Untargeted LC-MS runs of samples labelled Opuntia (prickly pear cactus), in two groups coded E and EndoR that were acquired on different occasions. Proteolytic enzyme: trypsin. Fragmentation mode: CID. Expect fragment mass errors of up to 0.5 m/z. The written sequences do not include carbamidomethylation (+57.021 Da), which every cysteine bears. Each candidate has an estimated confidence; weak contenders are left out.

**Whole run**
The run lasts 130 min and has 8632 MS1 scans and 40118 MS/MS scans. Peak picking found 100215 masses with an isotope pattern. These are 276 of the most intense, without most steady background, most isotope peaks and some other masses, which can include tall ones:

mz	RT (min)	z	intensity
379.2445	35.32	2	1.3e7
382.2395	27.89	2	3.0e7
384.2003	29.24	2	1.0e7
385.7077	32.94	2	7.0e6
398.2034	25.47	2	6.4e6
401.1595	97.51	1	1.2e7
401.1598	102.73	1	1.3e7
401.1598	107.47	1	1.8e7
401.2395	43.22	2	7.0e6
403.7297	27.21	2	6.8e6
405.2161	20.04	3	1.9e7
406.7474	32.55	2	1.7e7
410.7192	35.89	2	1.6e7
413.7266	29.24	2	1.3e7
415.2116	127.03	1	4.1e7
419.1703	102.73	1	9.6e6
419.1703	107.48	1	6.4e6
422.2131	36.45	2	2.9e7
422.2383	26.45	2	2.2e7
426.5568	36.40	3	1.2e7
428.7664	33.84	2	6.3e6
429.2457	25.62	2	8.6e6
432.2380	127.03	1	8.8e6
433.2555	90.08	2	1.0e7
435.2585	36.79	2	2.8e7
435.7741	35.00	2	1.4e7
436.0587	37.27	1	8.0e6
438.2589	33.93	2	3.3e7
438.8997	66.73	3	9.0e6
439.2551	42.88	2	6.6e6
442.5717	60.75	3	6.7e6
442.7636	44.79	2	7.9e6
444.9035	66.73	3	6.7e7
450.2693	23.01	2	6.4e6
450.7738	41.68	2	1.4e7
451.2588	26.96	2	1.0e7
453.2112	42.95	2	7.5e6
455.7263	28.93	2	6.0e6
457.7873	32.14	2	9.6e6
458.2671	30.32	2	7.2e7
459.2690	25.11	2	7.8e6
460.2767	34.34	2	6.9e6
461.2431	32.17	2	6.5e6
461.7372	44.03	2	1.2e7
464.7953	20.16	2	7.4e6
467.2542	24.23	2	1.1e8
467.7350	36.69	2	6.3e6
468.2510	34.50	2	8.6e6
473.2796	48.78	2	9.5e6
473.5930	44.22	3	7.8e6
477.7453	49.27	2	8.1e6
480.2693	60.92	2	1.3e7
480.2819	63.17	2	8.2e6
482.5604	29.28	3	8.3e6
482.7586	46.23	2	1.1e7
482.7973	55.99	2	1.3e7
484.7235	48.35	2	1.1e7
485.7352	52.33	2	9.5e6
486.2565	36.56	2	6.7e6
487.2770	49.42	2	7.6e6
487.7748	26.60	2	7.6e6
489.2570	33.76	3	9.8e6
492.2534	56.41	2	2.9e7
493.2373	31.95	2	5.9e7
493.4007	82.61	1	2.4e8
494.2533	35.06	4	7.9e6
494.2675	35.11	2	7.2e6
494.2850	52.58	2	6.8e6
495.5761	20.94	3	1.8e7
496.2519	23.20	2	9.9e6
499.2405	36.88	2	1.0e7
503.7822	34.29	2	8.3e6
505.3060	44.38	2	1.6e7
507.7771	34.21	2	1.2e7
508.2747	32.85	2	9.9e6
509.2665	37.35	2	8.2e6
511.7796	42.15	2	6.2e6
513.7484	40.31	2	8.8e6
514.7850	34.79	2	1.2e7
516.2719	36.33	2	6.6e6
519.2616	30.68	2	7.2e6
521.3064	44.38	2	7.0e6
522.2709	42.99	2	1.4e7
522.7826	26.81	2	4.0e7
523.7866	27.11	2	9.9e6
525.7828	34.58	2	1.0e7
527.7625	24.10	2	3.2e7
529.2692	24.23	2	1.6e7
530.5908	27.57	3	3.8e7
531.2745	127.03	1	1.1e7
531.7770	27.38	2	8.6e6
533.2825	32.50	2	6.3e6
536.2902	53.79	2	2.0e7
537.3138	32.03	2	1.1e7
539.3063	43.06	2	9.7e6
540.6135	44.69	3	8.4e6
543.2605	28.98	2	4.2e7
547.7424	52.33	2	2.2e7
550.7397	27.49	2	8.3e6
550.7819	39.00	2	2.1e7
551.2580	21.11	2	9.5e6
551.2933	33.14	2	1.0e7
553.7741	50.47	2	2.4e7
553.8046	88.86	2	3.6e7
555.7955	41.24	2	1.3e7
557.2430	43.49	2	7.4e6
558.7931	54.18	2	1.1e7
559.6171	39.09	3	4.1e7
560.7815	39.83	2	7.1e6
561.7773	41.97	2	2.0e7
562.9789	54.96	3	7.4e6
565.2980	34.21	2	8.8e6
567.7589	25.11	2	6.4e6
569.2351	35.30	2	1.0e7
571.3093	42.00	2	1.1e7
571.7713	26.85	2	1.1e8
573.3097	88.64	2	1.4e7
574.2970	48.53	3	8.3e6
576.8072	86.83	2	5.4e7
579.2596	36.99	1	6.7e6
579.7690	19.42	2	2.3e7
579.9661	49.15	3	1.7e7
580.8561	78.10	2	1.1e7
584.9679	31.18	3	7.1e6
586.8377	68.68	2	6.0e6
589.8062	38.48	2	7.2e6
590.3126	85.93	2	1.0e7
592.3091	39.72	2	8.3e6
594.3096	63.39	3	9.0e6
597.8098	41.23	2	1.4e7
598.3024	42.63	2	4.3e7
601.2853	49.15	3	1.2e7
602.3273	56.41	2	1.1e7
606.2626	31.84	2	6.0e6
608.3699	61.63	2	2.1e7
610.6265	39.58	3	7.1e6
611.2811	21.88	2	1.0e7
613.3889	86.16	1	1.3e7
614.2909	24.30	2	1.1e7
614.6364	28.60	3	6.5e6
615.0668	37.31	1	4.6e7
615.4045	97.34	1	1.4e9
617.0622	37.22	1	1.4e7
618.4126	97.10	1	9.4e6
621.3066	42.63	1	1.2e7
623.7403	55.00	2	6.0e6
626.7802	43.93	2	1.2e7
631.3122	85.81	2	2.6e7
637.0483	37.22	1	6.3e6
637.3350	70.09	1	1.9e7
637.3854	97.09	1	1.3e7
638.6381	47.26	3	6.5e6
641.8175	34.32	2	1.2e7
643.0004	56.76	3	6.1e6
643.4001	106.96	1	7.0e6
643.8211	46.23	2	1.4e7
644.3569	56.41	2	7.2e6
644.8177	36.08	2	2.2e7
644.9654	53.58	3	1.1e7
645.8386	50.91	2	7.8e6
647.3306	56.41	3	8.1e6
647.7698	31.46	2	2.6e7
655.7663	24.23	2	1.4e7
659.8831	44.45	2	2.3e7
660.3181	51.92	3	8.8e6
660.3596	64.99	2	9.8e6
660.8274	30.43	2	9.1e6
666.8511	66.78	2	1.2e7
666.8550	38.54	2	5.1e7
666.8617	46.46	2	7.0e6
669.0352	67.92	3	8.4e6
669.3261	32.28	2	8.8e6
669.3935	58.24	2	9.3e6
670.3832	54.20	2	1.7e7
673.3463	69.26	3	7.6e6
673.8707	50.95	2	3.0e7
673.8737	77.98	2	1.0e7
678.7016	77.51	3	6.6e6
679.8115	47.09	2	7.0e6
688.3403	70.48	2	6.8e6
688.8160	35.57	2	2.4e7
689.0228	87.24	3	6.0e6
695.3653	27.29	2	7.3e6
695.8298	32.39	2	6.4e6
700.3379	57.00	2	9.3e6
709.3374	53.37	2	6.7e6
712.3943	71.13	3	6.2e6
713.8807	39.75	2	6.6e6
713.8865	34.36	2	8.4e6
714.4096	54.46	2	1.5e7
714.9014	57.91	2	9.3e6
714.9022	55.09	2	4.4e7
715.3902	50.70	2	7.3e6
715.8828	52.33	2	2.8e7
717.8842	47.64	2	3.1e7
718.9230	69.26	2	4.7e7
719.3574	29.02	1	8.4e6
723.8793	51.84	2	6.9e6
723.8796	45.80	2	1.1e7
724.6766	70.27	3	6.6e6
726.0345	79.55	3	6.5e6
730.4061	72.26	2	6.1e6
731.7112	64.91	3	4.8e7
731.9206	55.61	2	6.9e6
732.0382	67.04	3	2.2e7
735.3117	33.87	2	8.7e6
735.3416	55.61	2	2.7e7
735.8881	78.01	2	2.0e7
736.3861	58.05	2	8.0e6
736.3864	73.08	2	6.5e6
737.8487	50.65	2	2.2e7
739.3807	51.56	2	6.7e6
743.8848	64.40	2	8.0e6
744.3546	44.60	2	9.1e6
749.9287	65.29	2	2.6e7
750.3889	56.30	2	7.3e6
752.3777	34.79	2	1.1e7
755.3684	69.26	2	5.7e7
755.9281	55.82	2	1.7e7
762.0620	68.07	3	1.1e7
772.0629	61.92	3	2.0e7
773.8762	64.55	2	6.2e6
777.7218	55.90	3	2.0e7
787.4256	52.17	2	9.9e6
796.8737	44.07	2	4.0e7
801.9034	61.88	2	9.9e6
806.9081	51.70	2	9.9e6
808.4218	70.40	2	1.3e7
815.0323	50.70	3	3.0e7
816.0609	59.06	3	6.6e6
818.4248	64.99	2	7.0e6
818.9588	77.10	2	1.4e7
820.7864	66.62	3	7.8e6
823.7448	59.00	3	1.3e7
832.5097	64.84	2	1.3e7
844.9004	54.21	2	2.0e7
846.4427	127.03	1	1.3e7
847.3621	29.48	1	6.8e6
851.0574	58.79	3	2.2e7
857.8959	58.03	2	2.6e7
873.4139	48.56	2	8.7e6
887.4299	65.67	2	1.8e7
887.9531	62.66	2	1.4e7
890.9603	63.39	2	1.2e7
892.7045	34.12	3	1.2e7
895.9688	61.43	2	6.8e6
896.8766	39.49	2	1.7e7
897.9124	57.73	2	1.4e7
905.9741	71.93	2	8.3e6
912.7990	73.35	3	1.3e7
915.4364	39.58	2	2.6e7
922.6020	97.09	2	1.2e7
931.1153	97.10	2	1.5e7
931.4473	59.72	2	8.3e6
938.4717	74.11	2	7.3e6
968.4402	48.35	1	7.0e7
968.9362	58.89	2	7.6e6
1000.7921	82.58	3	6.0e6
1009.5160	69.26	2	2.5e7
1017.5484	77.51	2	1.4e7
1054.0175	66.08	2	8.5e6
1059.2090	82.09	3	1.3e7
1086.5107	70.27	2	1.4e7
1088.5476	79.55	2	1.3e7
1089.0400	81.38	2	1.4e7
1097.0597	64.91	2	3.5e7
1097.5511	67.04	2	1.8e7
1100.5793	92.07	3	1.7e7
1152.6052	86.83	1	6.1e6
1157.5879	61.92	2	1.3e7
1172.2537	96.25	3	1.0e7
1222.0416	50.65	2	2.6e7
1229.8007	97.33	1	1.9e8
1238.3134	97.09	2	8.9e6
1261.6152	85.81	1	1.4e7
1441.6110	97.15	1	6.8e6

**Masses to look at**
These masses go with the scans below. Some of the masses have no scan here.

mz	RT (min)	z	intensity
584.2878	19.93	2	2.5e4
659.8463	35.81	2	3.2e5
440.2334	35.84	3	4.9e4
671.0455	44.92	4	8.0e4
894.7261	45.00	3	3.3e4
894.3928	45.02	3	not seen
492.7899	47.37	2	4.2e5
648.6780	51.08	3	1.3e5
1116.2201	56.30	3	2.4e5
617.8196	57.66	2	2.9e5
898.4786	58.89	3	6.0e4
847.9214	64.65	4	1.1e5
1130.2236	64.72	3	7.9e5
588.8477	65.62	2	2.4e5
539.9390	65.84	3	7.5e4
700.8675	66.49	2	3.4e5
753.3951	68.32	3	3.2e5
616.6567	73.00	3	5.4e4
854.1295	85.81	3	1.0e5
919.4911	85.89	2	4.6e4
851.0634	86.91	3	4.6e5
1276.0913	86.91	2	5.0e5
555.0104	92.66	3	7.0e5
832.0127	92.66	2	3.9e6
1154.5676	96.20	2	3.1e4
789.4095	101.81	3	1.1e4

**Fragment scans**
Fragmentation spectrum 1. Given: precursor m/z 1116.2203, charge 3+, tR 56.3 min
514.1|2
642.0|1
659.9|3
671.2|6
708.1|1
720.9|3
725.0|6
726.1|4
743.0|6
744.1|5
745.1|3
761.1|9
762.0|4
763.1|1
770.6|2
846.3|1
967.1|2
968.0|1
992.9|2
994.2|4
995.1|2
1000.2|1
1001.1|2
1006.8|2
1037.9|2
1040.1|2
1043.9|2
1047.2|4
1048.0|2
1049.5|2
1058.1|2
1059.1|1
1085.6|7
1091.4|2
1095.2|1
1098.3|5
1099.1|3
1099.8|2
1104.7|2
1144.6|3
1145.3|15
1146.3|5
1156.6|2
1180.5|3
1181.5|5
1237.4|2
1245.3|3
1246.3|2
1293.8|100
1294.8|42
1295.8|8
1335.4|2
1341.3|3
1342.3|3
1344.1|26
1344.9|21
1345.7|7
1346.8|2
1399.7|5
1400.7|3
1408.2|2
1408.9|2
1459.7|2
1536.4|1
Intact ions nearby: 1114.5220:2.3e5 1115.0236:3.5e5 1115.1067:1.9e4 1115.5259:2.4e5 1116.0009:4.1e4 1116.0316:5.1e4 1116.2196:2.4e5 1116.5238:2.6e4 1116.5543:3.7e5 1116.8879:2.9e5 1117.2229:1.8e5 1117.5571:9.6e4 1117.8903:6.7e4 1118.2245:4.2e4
Rank 1: AEETTQTPEAPVPVEEVVVPEAEKPVAEDEK
Conf.: strong, 90%
Peak identities:
  720.9 y13²⁺
  1047.2 y19²⁺
  1145.3 y21²⁺ +PV
  1180.5 y22²⁺ +A
  1245.3 y23²⁺ +E
  1293.8 y24²⁺ +P
  1344.1 y25²⁺ +T
  1408.2 y26²⁺ +Q
  761.1 b7
  762.0 b7 13C

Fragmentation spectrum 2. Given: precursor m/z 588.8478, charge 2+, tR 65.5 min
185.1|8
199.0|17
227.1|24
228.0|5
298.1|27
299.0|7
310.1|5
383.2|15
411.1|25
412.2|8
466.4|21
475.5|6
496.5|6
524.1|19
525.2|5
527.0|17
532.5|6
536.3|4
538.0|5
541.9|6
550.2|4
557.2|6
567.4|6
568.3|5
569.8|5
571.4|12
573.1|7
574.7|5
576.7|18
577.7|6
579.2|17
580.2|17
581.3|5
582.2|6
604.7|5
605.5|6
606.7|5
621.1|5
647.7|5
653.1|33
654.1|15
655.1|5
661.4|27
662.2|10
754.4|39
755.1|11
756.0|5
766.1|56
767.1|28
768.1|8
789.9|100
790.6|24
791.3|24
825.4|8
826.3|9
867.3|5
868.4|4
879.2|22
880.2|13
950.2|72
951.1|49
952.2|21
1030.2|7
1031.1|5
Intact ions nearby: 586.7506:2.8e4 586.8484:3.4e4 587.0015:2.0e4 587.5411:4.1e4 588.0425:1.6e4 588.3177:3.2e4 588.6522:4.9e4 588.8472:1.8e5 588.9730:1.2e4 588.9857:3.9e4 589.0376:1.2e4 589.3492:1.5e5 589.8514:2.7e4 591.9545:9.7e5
Rank 1: LLALIDDIYK
Conf.: weak, 45%
Other candidates: LLALIDEVYK [weak, 40%]
Another sequence also explains some of the peaks.
Peak identities, assuming the first:
  310.1 y2 +YK
  538.0 y4 +DI
  653.1 y5 +D
  766.1 y6 +I
  879.2 y7 +L
  950.2 y8 +A
  475.5 y8²⁺
  227.1 b2 +LL
  298.1 b3 +A
  411.1 b4 +L
  524.1 b5 +I
  754.4 b7 +DD
  867.3 b8 +I
  1030.2 b9 +Y
  621.1 b6-H2O
  199.0 a2
  383.2 a4
  412.2 b4 13C
  525.2 b5 13C
  654.1 y5 13C
  767.1 y6 13C
  880.2 y7 13C
  951.1 y8 13C
  1031.1 b9 13C

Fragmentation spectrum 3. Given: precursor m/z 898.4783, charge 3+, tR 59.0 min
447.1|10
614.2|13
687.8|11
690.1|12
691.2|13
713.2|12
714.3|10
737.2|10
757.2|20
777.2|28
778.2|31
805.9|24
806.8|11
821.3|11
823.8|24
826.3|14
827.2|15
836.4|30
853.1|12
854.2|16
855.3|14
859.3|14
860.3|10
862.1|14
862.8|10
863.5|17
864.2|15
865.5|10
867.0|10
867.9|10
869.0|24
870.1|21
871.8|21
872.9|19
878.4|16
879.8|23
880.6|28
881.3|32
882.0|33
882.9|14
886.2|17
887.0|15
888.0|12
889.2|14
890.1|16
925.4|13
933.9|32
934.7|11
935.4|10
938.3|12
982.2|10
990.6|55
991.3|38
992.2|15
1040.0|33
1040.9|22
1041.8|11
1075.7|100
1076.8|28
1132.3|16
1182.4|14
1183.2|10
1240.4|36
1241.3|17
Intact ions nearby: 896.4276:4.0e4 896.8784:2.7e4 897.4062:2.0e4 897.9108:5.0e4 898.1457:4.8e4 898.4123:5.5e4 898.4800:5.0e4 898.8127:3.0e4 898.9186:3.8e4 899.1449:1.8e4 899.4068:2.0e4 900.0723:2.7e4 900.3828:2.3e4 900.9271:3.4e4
Rank 1: NVDTIAVIQQGQVVETGTHEELIAK via the M+1 peak
Conf.: strong, 90%
Peak identities:
  805.9 y15²⁺
  933.9 y17²⁺ +QQ
  990.6 y18²⁺ +I
  1040.0 y19²⁺ +V
  1075.7 y20²⁺ +A
  1132.3 y21²⁺ +I
  1240.4 y23²⁺ +DT
  713.2 b7 or y13²⁺

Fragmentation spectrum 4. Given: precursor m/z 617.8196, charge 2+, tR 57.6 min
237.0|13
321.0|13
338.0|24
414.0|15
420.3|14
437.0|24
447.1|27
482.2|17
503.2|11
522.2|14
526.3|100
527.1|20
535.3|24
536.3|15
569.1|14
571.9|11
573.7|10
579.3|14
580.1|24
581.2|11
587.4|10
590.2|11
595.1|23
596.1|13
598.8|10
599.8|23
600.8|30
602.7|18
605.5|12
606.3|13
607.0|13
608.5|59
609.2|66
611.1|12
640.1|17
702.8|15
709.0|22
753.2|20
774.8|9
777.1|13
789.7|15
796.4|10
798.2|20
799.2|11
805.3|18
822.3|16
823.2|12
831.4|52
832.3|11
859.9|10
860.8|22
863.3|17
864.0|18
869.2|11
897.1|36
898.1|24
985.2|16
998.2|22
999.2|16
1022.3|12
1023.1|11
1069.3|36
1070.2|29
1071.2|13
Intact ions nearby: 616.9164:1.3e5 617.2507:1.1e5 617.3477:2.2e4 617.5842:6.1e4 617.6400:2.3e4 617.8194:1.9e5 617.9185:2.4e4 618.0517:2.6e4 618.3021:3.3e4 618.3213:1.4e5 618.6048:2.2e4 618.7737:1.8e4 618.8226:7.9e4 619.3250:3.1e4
Rank 1: LVPGDSAGTVTAF
Conf.: very strong, 99%
Peak identities:
  237.0 y2 +AF
  338.0 y3 +T
  437.0 y4 +V
  595.1 y6 +GT
  753.2 y8 +SA
  1022.3 y11 +PGD
  482.2 b5
  569.1 b6 +S
  640.1 b7 +A
  798.2 b9 +GT
  897.1 b10 +V
  998.2 b11 +T
  1069.3 b12 +A
  608.5 p-H2O²⁺
  799.2 b9 13C
  898.1 b10 13C
  999.2 b11 13C
  1070.2 b12 13C

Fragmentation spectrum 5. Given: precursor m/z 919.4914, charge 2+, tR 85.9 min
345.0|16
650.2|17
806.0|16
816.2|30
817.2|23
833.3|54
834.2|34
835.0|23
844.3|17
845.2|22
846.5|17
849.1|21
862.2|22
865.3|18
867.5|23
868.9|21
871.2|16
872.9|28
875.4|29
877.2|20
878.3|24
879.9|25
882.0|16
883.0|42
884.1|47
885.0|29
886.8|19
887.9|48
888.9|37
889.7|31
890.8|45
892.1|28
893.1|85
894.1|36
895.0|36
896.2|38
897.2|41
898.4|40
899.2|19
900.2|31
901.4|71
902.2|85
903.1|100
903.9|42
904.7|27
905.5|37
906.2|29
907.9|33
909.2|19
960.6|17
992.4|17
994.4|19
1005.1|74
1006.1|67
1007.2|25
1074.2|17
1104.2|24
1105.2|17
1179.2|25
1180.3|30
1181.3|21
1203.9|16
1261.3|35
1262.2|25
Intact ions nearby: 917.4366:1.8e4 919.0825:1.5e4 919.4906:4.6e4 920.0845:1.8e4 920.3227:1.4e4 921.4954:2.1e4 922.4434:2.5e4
Rank 1: NLFFVLVSPEFEAPTK
Conf.: strong, 90%
Peak identities:
  345.0 y3 +PTK
  806.0 y14²⁺
  833.3 b7
  834.2 b7 13C

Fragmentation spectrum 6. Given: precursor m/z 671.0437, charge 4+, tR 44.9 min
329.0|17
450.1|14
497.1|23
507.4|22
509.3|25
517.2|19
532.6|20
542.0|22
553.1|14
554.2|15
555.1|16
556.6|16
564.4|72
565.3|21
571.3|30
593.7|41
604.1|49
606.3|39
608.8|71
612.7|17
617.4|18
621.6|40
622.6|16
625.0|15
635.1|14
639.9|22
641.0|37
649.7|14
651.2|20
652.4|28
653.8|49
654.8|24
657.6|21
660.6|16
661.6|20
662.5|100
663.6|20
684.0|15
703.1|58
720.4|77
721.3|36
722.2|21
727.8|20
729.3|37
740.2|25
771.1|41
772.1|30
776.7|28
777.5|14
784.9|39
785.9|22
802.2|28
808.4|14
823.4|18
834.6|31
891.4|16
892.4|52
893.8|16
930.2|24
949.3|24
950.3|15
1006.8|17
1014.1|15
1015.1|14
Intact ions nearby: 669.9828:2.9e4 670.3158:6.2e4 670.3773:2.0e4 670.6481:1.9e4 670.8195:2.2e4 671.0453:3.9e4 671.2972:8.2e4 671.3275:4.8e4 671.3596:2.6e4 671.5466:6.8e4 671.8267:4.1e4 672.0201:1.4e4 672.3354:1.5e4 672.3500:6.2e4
Rank 1: KEAPAGDDDDDLDLFGDETEEEKK
Conf.: very strong, 99%
Peak identities:
  662.5 y5
  892.4 y7 +ET
  606.3 y10²⁺ +FGD
  720.4 y12²⁺ +DL
  834.6 y14²⁺ +DL
  729.3 y19³⁺
  554.2 b6
  621.6 b12²⁺
  663.6 y5 13C

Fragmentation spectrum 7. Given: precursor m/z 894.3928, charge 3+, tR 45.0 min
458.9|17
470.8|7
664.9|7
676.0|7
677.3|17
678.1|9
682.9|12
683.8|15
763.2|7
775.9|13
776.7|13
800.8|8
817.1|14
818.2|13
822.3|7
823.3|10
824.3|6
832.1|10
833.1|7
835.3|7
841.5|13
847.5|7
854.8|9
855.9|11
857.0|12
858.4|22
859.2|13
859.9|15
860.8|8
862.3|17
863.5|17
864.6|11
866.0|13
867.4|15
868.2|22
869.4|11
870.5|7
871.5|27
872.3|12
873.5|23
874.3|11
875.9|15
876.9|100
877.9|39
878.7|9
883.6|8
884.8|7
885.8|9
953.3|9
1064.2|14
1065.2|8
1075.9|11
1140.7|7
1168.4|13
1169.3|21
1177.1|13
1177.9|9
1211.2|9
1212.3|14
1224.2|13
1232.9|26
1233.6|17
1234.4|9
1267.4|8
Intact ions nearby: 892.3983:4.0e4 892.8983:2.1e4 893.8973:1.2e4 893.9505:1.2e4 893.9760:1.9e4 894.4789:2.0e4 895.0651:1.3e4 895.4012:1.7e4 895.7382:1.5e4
Rank 1: KEAPAGDDDDDLDLFGDETEEEKK
Conf.: strong, 90%
Peak identities:
  763.2 y6
  1177.1 y21²⁺

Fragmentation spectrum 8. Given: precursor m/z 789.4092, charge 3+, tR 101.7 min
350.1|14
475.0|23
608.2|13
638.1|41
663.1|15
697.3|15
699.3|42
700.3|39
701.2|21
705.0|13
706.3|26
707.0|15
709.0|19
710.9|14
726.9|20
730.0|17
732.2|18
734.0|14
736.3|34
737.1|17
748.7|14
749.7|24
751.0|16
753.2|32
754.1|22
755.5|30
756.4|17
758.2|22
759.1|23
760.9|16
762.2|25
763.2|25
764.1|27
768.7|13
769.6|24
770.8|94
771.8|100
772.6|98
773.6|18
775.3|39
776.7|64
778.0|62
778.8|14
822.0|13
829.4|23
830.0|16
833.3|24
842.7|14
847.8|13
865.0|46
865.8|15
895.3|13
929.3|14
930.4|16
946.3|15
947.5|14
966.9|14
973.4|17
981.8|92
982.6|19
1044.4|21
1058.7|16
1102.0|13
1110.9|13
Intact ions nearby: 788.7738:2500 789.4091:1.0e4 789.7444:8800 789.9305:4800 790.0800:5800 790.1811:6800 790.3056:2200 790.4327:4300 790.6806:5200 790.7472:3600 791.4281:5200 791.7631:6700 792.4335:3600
Rank 1: YDPVLQAVVTVTEELAYEQAK
Conf.: moderate, 75%
Other candidates: anything else [very weak, 25%]
Peak identities:
  638.1 y5
  1044.4 y19²⁺
  829.4 b15²⁺
  865.0 b16²⁺ +A
  475.0 y4 or b4
  699.3 b13-H2O²⁺ or b6-NH3
  946.3 y17²⁺ or b17²⁺

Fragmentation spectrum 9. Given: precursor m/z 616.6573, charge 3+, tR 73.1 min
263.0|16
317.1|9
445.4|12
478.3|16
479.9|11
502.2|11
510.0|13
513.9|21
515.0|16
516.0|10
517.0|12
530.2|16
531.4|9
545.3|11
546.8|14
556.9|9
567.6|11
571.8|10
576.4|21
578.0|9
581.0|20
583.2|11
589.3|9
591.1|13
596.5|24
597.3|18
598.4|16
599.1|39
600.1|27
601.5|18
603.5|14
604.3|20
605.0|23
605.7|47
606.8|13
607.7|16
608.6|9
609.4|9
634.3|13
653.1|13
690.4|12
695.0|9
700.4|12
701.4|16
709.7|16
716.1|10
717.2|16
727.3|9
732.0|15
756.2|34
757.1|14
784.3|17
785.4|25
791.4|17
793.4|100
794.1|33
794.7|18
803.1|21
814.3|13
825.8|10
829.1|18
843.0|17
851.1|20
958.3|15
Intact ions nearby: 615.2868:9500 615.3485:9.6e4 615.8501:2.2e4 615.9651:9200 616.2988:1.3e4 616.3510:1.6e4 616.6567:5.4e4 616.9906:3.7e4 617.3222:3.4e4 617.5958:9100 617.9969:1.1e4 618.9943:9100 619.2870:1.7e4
Rank 1: FDWDKVVEGDNIIGLK
Conf.: very strong, 99%
Peak identities:
  317.1 y3 +GLK
  479.9 y9²⁺
  700.4 y13²⁺
  793.4 y14²⁺ +W
  851.1 y15²⁺ +D
  263.0 b2 +FD
  791.4 b6
  596.5 b10²⁺

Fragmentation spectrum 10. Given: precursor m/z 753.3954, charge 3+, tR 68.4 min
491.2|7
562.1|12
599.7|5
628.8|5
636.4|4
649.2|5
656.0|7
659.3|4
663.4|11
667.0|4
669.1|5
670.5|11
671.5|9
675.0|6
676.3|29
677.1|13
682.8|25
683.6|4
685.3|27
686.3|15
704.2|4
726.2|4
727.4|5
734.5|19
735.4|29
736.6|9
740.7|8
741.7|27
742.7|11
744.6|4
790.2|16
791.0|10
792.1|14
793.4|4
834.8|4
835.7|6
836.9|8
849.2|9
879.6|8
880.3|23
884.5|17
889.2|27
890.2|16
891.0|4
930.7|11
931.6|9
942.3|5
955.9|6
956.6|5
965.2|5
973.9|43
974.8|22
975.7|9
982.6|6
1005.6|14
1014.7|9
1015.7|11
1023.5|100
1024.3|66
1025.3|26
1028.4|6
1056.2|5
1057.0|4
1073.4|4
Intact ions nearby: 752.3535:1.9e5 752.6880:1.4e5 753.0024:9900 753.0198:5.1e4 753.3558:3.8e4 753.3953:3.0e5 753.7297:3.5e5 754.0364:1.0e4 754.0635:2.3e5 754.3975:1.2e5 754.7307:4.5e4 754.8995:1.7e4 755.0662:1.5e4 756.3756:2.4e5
Rank 1: LVVSTSCSLLHTAVDLANETK
Conf.: very strong, 99%
Peak identities:
  491.2 y4
  562.1 y5 +A
  790.2 y7 +DL
  889.2 y8 +V
  880.3 y16²⁺
  930.7 y17²⁺ +T
  973.9 y18²⁺ +S
  1023.5 y19²⁺ +V
  682.8 y19³⁺
  685.3 b13²⁺
  792.1 b15²⁺ +VD
  849.2 b16²⁺ +L
  884.5 b17²⁺ +A
  676.3 b13-H2O²⁺
  890.2 y8 13C

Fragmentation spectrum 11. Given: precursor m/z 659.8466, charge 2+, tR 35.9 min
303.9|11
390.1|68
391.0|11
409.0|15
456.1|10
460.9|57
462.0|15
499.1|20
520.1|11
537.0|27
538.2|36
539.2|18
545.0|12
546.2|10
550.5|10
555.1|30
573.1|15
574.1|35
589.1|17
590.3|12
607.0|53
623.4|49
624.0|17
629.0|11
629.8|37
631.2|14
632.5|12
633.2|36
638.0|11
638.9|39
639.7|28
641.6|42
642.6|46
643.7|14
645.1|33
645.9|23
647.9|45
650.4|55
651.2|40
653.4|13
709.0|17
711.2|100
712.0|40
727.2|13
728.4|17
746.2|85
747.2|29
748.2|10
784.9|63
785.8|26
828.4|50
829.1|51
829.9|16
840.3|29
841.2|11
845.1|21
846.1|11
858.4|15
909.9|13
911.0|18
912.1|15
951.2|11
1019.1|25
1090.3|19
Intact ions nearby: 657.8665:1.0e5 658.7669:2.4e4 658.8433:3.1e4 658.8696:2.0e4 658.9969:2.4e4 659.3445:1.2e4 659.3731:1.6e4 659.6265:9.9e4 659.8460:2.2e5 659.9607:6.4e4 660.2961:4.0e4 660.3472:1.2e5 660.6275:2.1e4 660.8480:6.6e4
Rank 1: EVASSVTAIANEK
Conf.: very strong, 99%
Peak identities:
  390.1 y3 +NEK
  460.9 y4 +A
  574.1 y5 +I
  645.1 y6 +A
  746.2 y7 +T
  845.1 y8 +V
  1019.1 y10 +SS
  1090.3 y11 +A
  573.1 b6
  858.4 b9 +TAI
  456.1 b5-H2O
  555.1 b6-H2O
  727.2 b8-H2O
  840.3 b9-H2O
  650.4 p-H2O²⁺
  391.0 y3 13C
  462.0 y4 13C
  747.2 y7 13C
  841.2 b9-H2O 13C
  846.1 y8 13C

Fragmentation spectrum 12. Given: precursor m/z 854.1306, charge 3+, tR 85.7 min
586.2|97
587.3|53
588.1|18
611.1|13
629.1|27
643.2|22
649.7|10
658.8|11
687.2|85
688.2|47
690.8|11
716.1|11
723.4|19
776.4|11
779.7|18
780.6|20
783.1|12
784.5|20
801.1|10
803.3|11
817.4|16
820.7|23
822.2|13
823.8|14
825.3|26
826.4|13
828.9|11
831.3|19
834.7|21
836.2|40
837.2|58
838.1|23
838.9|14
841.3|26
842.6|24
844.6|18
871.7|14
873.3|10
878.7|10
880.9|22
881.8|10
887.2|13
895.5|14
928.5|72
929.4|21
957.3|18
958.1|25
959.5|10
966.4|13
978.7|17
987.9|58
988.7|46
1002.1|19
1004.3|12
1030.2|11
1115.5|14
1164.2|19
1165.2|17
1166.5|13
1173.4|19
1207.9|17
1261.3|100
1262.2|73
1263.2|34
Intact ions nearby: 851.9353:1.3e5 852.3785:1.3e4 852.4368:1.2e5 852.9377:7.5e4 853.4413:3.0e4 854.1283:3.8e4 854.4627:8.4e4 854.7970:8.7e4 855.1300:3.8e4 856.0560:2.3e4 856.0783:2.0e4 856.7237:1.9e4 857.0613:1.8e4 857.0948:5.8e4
Rank 1: TIVSEVSSSSAAQVVLDSLTPQLTK
Conf.: strong, 90%
Peak identities:
  586.2 y5
  687.2 y6 +T
  887.2 y8 +SL
  1115.5 y10 +LD
  836.2 y16²⁺
  966.4 y19²⁺ +SSS
  1173.4 y23²⁺
  629.1 b6
  803.3 b8 +SS
  723.4 b15²⁺
  779.7 b16²⁺ +L
  837.2 b17²⁺ +D
  880.9 b18²⁺ +S
  987.9 b20²⁺ +LT
  928.5 b19-H2O²⁺
  688.2 y6 13C

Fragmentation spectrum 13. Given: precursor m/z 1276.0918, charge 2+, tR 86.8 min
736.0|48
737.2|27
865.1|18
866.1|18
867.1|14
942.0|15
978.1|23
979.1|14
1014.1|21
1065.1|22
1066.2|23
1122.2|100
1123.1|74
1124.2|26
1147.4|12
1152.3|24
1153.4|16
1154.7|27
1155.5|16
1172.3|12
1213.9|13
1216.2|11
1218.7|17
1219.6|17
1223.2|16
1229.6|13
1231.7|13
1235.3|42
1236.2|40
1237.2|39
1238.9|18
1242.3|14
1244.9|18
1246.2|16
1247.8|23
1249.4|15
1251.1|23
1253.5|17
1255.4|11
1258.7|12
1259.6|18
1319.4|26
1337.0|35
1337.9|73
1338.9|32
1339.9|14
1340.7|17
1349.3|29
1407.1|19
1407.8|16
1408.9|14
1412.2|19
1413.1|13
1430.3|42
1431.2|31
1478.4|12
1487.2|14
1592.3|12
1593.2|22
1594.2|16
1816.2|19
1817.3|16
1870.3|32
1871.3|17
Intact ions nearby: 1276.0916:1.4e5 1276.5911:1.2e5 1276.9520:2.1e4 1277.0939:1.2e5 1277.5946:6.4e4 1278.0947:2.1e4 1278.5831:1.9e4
Rank 1: SGVFGAYNYDELLGSLEGNEGFGR
Conf.: strong, 90%
Peak identities:
  736.0 y7
  865.1 y8 +E
  978.1 y9 +L
  1065.1 y10 +S
  1122.2 y11 +G
  1235.3 y12 +L
  1592.3 y15 +DEL
  942.0 b9-NH3
  737.2 y7 13C
  979.1 y9 13C
  1123.1 y11 13C
  1236.2 y12 13C

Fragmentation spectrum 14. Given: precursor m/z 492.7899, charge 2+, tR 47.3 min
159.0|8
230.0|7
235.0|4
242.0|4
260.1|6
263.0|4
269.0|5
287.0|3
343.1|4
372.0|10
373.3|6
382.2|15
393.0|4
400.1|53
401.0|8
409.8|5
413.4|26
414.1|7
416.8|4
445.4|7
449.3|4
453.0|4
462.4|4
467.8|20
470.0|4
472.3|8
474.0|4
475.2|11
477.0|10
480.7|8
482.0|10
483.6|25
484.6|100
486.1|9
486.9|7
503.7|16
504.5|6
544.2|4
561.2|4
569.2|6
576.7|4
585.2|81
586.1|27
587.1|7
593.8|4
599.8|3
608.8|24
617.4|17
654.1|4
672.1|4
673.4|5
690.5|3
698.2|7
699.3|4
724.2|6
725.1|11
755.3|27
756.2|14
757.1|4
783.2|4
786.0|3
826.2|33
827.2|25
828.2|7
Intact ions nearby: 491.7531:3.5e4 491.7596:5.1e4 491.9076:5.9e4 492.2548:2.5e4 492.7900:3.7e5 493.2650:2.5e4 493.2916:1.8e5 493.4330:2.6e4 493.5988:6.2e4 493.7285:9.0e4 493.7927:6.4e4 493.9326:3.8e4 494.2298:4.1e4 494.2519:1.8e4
Rank 1: SAAGLPIDLK
Conf.: moderate, 80%
Other candidates: anything else [very weak, 20%]
Peak identities:
  260.1 y2 +LK
  585.2 y5 +PID
  698.2 y6 +L
  755.3 y7 +G
  826.2 y8 +A
  413.4 y8²⁺
  159.0 b2 +SA
  230.0 b3 +A
  287.0 b4 +G
  400.1 b5 +L
  725.1 b8 +PID
  269.0 b4-H2O
  382.2 b5-H2O
  372.0 a5
  483.6 p-H2O²⁺
  484.6 p-NH3²⁺
  401.0 b5 13C
  586.1 y5 13C
  699.3 y6 13C
  756.2 y7 13C

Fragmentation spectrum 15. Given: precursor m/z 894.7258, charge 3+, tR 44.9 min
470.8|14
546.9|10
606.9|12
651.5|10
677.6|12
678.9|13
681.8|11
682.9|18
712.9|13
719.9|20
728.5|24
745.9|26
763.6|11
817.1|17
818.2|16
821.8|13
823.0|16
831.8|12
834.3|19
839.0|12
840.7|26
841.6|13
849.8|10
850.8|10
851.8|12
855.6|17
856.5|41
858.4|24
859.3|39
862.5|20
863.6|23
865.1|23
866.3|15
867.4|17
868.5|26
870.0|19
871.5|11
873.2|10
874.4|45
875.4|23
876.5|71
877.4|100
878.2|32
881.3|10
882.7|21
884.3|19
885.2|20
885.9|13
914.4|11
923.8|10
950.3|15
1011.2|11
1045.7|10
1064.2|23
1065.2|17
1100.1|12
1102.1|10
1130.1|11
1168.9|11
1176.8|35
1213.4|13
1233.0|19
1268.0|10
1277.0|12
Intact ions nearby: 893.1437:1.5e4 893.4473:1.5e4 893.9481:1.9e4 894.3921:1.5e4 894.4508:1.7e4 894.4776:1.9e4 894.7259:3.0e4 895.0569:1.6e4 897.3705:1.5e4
Rank 1: KEAPAGDDDDDLDLFGDETEEEKK via the M+1 peak
Conf.: weak, 55%
Other candidates: anything else [weak, 45%]
Peak identities:
  834.3 y14²⁺
  1176.8 y21²⁺
  1277.0 y23²⁺ +EA
  881.3 b9-H2O
  1268.0 b23²⁺ or y23-H2O²⁺

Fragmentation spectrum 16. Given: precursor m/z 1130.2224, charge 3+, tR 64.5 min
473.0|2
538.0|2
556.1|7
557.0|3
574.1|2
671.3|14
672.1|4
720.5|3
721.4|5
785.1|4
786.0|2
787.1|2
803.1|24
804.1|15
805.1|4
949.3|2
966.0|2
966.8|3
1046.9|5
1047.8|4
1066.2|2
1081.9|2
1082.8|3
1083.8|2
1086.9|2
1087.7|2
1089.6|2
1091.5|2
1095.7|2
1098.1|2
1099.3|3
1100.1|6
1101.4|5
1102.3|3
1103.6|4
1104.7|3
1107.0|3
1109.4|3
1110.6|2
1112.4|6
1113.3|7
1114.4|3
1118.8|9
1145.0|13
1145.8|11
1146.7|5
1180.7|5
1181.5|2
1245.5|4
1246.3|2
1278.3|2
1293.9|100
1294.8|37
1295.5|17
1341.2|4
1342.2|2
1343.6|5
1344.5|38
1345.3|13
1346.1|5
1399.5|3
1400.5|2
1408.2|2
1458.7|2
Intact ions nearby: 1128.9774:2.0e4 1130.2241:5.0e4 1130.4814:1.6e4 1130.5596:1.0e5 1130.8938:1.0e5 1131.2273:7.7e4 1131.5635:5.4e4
Compared with scan 1, the neutral mass is about 42.01 Da heavier. Shared peaks include that scan's y21²⁺, y24²⁺, y25²⁺ and y26²⁺.
Rank 1: [Acetyl]-AEETTQTPEAPVPVEEVVVPEAEKPVAEDEK
Conf.: strong, 90%
Peak identities:
  671.3 y12²⁺
  1145.0 y21²⁺
  1293.9 y24²⁺ +PEA
  1344.5 y25²⁺ +T
  1408.2 y26²⁺ +Q

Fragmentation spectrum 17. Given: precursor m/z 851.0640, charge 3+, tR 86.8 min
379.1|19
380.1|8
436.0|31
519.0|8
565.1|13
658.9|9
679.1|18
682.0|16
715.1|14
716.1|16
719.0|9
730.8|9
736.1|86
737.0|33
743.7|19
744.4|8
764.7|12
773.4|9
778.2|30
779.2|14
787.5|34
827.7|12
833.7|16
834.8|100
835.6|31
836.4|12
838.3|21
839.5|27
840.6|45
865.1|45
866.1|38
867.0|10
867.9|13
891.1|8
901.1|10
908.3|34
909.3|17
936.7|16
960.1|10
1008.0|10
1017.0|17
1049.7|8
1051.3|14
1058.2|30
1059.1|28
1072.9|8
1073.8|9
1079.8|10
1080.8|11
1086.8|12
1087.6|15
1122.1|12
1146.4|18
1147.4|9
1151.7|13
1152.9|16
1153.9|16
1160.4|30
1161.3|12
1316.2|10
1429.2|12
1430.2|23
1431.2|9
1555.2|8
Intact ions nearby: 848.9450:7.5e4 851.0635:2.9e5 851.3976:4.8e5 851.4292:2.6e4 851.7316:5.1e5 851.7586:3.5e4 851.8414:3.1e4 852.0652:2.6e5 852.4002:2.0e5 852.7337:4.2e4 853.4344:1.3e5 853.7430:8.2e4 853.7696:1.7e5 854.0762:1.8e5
Same neutral mass as scan 13, at another charge and at about the same time. The peaks in common include that scan's y7, y8 and y11.
Rank 1: SGVFGAYNYDELLGSLEGNEGFGR
Conf.: strong, 90%
Peak identities:
  379.1 y3 +FGR
  436.0 y4 +G
  565.1 y5 +E
  679.1 y6 +N
  736.1 y7 +G
  865.1 y8 +E
  1122.1 y11 +GSL
  1017.0 y18²⁺
  1080.8 y20²⁺ +GA
  519.0 b6
  682.0 b7 +Y
  658.9 b12²⁺
  715.1 b13²⁺ +L
  743.7 b14²⁺ +G
  787.5 b15²⁺ +S
  908.3 b17²⁺ +LE
  936.7 b18²⁺ +G
  1058.2 b20²⁺ +NE
  1086.8 b21²⁺ +G
  1160.4 b22²⁺ +F
  1072.9 y20-NH3²⁺
  834.8 b16-H2O²⁺
  778.2 b15-H2O²⁺ or b8-H2O
  737.0 y7 13C

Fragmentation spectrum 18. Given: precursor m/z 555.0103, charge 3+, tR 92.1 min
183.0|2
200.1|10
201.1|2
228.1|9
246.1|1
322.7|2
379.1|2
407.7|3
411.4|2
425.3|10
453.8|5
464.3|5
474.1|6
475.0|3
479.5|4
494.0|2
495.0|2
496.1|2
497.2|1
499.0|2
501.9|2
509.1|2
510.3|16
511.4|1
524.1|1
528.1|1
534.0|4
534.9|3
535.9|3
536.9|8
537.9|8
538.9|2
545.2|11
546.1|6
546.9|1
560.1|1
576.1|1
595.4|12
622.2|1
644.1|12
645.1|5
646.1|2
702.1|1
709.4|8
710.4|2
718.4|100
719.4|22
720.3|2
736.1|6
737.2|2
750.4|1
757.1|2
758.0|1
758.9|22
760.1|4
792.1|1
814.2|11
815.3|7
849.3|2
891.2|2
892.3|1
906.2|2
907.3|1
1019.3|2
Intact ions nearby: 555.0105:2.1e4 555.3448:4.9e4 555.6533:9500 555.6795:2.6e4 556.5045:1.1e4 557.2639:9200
Rank 1: NLPLLGQIGLVADLVK
Conf.: very strong, 99%
Peak identities:
  474.1 y4
  545.2 y5 +A
  644.1 y6 +V
  322.7 y6²⁺
  757.1 y7 +L
  814.2 y8 +G
  407.7 y8²⁺
  464.3 y9²⁺ +I
  718.4 y14²⁺
  736.1 b7
  849.3 b8 +I
  425.3 b8²⁺
  906.2 b9 +G
  453.8 b9²⁺
  1019.3 b10 +L
  510.3 b10²⁺
  595.4 b12²⁺ +VA
  758.9 b15²⁺ +DLV
  200.1 a2
  228.1 b2 or y2-H2O
  709.4 b14²⁺ or y14-H2O²⁺
  645.1 y6 13C
  737.2 b7 13C
  758.0 y7 13C
  815.3 y8 13C
  907.3 b9 13C

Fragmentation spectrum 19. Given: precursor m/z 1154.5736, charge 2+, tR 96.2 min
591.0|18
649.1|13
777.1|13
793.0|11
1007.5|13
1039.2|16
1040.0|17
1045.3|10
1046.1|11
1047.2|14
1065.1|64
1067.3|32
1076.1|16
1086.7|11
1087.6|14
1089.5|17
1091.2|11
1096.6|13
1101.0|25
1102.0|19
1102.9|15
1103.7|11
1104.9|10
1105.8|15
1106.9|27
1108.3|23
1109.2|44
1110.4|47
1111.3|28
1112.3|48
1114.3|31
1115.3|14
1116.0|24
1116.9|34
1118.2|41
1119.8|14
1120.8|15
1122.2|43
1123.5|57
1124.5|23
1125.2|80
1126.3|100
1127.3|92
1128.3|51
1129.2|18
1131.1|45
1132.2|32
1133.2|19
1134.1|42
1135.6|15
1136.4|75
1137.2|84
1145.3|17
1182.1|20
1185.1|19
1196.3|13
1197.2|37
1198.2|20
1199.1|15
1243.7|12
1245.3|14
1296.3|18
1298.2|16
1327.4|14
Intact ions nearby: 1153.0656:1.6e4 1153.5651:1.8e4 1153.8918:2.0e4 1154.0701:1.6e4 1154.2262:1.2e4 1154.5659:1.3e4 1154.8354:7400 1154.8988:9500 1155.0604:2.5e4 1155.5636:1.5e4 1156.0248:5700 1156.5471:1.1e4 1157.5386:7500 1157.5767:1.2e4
Rank 1: unknown

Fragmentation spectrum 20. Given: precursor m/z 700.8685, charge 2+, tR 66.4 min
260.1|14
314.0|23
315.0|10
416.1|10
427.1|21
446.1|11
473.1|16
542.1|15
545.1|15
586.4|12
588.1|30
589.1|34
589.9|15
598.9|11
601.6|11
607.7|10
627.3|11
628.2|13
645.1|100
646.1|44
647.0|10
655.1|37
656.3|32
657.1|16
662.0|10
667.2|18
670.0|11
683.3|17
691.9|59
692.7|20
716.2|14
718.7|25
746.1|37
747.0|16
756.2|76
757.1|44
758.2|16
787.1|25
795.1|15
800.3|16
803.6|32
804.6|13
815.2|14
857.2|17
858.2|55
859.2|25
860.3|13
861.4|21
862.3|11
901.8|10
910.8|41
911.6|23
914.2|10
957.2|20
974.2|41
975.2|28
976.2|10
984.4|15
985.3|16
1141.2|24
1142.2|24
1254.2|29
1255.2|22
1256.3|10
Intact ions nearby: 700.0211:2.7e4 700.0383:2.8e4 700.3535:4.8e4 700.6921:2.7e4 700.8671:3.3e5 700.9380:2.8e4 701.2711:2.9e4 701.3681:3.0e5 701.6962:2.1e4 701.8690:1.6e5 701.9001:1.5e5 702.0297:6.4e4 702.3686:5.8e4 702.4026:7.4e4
Rank 1: [Acetyl]-AEAIDLTGDGGVIK
Conf.: very strong, 99%
Peak identities:
  260.1 y2 +IK
  416.1 y4 +GV
  473.1 y5 +G
  588.1 y6 +D
  645.1 y7 +G
  746.1 y8 +T
  974.2 y10 +DL
  314.0 b3 +[Acetyl]-AEA
  427.1 b4 +I
  542.1 b5 +D
  655.1 b6 +L
  756.2 b7 +T
  985.3 b10 +GDG
  1141.2 b12 +GV
  795.1 b8-H2O
  957.2 y10-NH3 or a10
  691.9 p-H2O²⁺
  646.1 y7 13C
  747.0 y8 13C
  757.1 b7 13C
  975.2 y10 13C

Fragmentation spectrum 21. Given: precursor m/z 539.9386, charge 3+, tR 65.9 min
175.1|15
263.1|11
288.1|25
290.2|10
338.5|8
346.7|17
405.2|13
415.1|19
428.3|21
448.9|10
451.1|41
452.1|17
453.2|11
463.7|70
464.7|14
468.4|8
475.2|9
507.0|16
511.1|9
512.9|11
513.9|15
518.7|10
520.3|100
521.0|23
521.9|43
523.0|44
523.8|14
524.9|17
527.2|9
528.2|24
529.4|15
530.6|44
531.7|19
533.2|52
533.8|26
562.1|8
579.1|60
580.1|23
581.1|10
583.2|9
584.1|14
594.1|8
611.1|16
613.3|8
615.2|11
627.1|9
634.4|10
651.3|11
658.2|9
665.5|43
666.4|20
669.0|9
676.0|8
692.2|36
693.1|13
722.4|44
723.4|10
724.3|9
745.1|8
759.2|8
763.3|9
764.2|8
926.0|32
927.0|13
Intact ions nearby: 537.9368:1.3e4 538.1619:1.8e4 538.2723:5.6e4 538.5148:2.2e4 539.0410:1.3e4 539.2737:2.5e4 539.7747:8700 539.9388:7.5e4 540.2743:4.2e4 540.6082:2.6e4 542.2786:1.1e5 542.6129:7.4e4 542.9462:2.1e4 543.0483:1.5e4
Rank 1: HTDVTDWALQYIR
Conf.: very strong, 99%
Peak identities:
  175.1 y1 +R
  288.1 y2 +I
  451.1 y3 +Y
  579.1 y4 +Q
  290.2 y4²⁺
  692.2 y5 +L
  346.7 y5²⁺
  763.3 y6 +A
  475.2 y7²⁺ +W
  533.2 y8²⁺ +D
  583.2 y9²⁺ +T
  669.0 b6
  428.3 b7²⁺ +W
  926.0 b8 +A
  463.7 b8²⁺
  520.3 b9²⁺ +L
  584.1 b10²⁺ +Q
  665.5 b11²⁺ +Y
  722.4 b12²⁺ +I
  562.1 y4-NH3
  580.1 y4 13C
  693.1 y5 13C
  927.0 b8 13C

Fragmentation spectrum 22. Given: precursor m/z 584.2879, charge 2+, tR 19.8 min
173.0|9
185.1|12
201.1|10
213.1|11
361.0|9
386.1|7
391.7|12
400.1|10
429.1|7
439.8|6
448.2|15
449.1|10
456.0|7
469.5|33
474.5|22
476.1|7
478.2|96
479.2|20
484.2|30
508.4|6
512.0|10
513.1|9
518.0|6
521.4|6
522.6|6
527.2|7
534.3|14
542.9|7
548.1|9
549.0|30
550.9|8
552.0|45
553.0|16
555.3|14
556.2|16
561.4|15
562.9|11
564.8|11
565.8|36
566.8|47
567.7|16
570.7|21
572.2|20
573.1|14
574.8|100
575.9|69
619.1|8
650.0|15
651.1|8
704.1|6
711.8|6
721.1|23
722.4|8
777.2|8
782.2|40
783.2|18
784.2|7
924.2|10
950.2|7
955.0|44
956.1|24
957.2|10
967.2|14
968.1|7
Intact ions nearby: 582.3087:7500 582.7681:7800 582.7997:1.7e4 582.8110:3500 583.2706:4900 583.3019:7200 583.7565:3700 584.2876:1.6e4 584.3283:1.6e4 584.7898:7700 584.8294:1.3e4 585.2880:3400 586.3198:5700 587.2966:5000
Rank 1: LVSM[Oxidation]ATTSADR
Conf.: very strong, 99%
Peak identities:
  361.0 y3 +ADR
  448.2 y4 +S
  549.0 y5 +T
  650.0 y6 +T
  721.1 y7 +A
  955.0 y9 +SM[Oxidation]
  478.2 y9²⁺
  213.1 b2 +LV
  518.0 b5 +SM[Oxidation]A
  619.1 b6 +T
  704.1 y7-NH3
  429.1 b4-H2O
  185.1 a2
  651.1 y6 13C
  956.1 y9 13C

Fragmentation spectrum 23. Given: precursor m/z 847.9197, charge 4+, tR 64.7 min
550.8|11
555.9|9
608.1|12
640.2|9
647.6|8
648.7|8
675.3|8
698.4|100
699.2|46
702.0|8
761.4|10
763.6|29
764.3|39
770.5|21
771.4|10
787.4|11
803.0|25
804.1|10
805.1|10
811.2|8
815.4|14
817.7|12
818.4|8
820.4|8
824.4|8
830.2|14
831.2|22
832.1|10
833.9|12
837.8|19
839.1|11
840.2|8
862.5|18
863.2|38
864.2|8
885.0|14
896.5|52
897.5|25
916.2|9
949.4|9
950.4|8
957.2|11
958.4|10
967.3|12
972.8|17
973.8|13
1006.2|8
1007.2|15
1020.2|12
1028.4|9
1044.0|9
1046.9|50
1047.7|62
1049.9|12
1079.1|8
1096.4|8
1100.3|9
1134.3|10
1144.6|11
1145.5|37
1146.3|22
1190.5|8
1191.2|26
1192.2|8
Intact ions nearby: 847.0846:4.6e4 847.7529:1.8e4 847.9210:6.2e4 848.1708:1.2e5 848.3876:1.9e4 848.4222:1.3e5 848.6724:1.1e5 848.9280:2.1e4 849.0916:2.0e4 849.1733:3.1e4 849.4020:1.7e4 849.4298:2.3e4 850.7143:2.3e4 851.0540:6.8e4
Rank 1: [Acetyl]-AEETTQTPEAPVPVEEVVVPEAEKPVAEDEK
Conf.: strong, 90%
Peak identities:
  787.4 y7
  1046.9 y19²⁺
  698.4 y19³⁺
  1145.5 y21²⁺ +PV
  863.2 y24³⁺ +PEA
  896.5 y25³⁺ +T
  648.7 b12²⁺
  770.5 y14²⁺ or y7-NH3

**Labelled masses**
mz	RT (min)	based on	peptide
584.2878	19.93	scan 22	LVSM[Oxidation]ATTSADR
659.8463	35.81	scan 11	EVASSVTAIANEK
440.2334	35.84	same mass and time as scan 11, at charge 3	EVASSVTAIANEK
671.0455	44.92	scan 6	KEAPAGDDDDDLDLFGDETEEEKK
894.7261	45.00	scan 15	KEAPAGDDDDDLDLFGDETEEEKK via the M+1 peak (uncertain)
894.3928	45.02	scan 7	KEAPAGDDDDDLDLFGDETEEEKK
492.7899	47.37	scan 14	SAAGLPIDLK (uncertain)
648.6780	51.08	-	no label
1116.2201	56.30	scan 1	AEETTQTPEAPVPVEEVVVPEAEKPVAEDEK
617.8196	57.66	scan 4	LVPGDSAGTVTAF
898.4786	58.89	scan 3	NVDTIAVIQQGQVVETGTHEELIAK via the M+1 peak
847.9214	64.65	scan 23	[Acetyl]-AEETTQTPEAPVPVEEVVVPEAEKPVAEDEK
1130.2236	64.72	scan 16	[Acetyl]-AEETTQTPEAPVPVEEVVVPEAEKPVAEDEK
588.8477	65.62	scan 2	LLALIDDIYK (only a guess)
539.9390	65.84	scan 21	HTDVTDWALQYIR
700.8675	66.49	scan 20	[Acetyl]-AEAIDLTGDGGVIK
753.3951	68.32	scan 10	LVVSTSCSLLHTAVDLANETK
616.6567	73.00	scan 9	FDWDKVVEGDNIIGLK
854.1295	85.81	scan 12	TIVSEVSSSSAAQVVLDSLTPQLTK
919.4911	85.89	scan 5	NLFFVLVSPEFEAPTK
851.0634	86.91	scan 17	SGVFGAYNYDELLGSLEGNEGFGR
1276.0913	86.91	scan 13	SGVFGAYNYDELLGSLEGNEGFGR
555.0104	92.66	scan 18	NLPLLGQIGLVADLVK
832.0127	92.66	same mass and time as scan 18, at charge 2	NLPLLGQIGLVADLVK
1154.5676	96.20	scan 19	no label
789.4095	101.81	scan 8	YDPVLQAVVTVTEELAYEQAK (uncertain)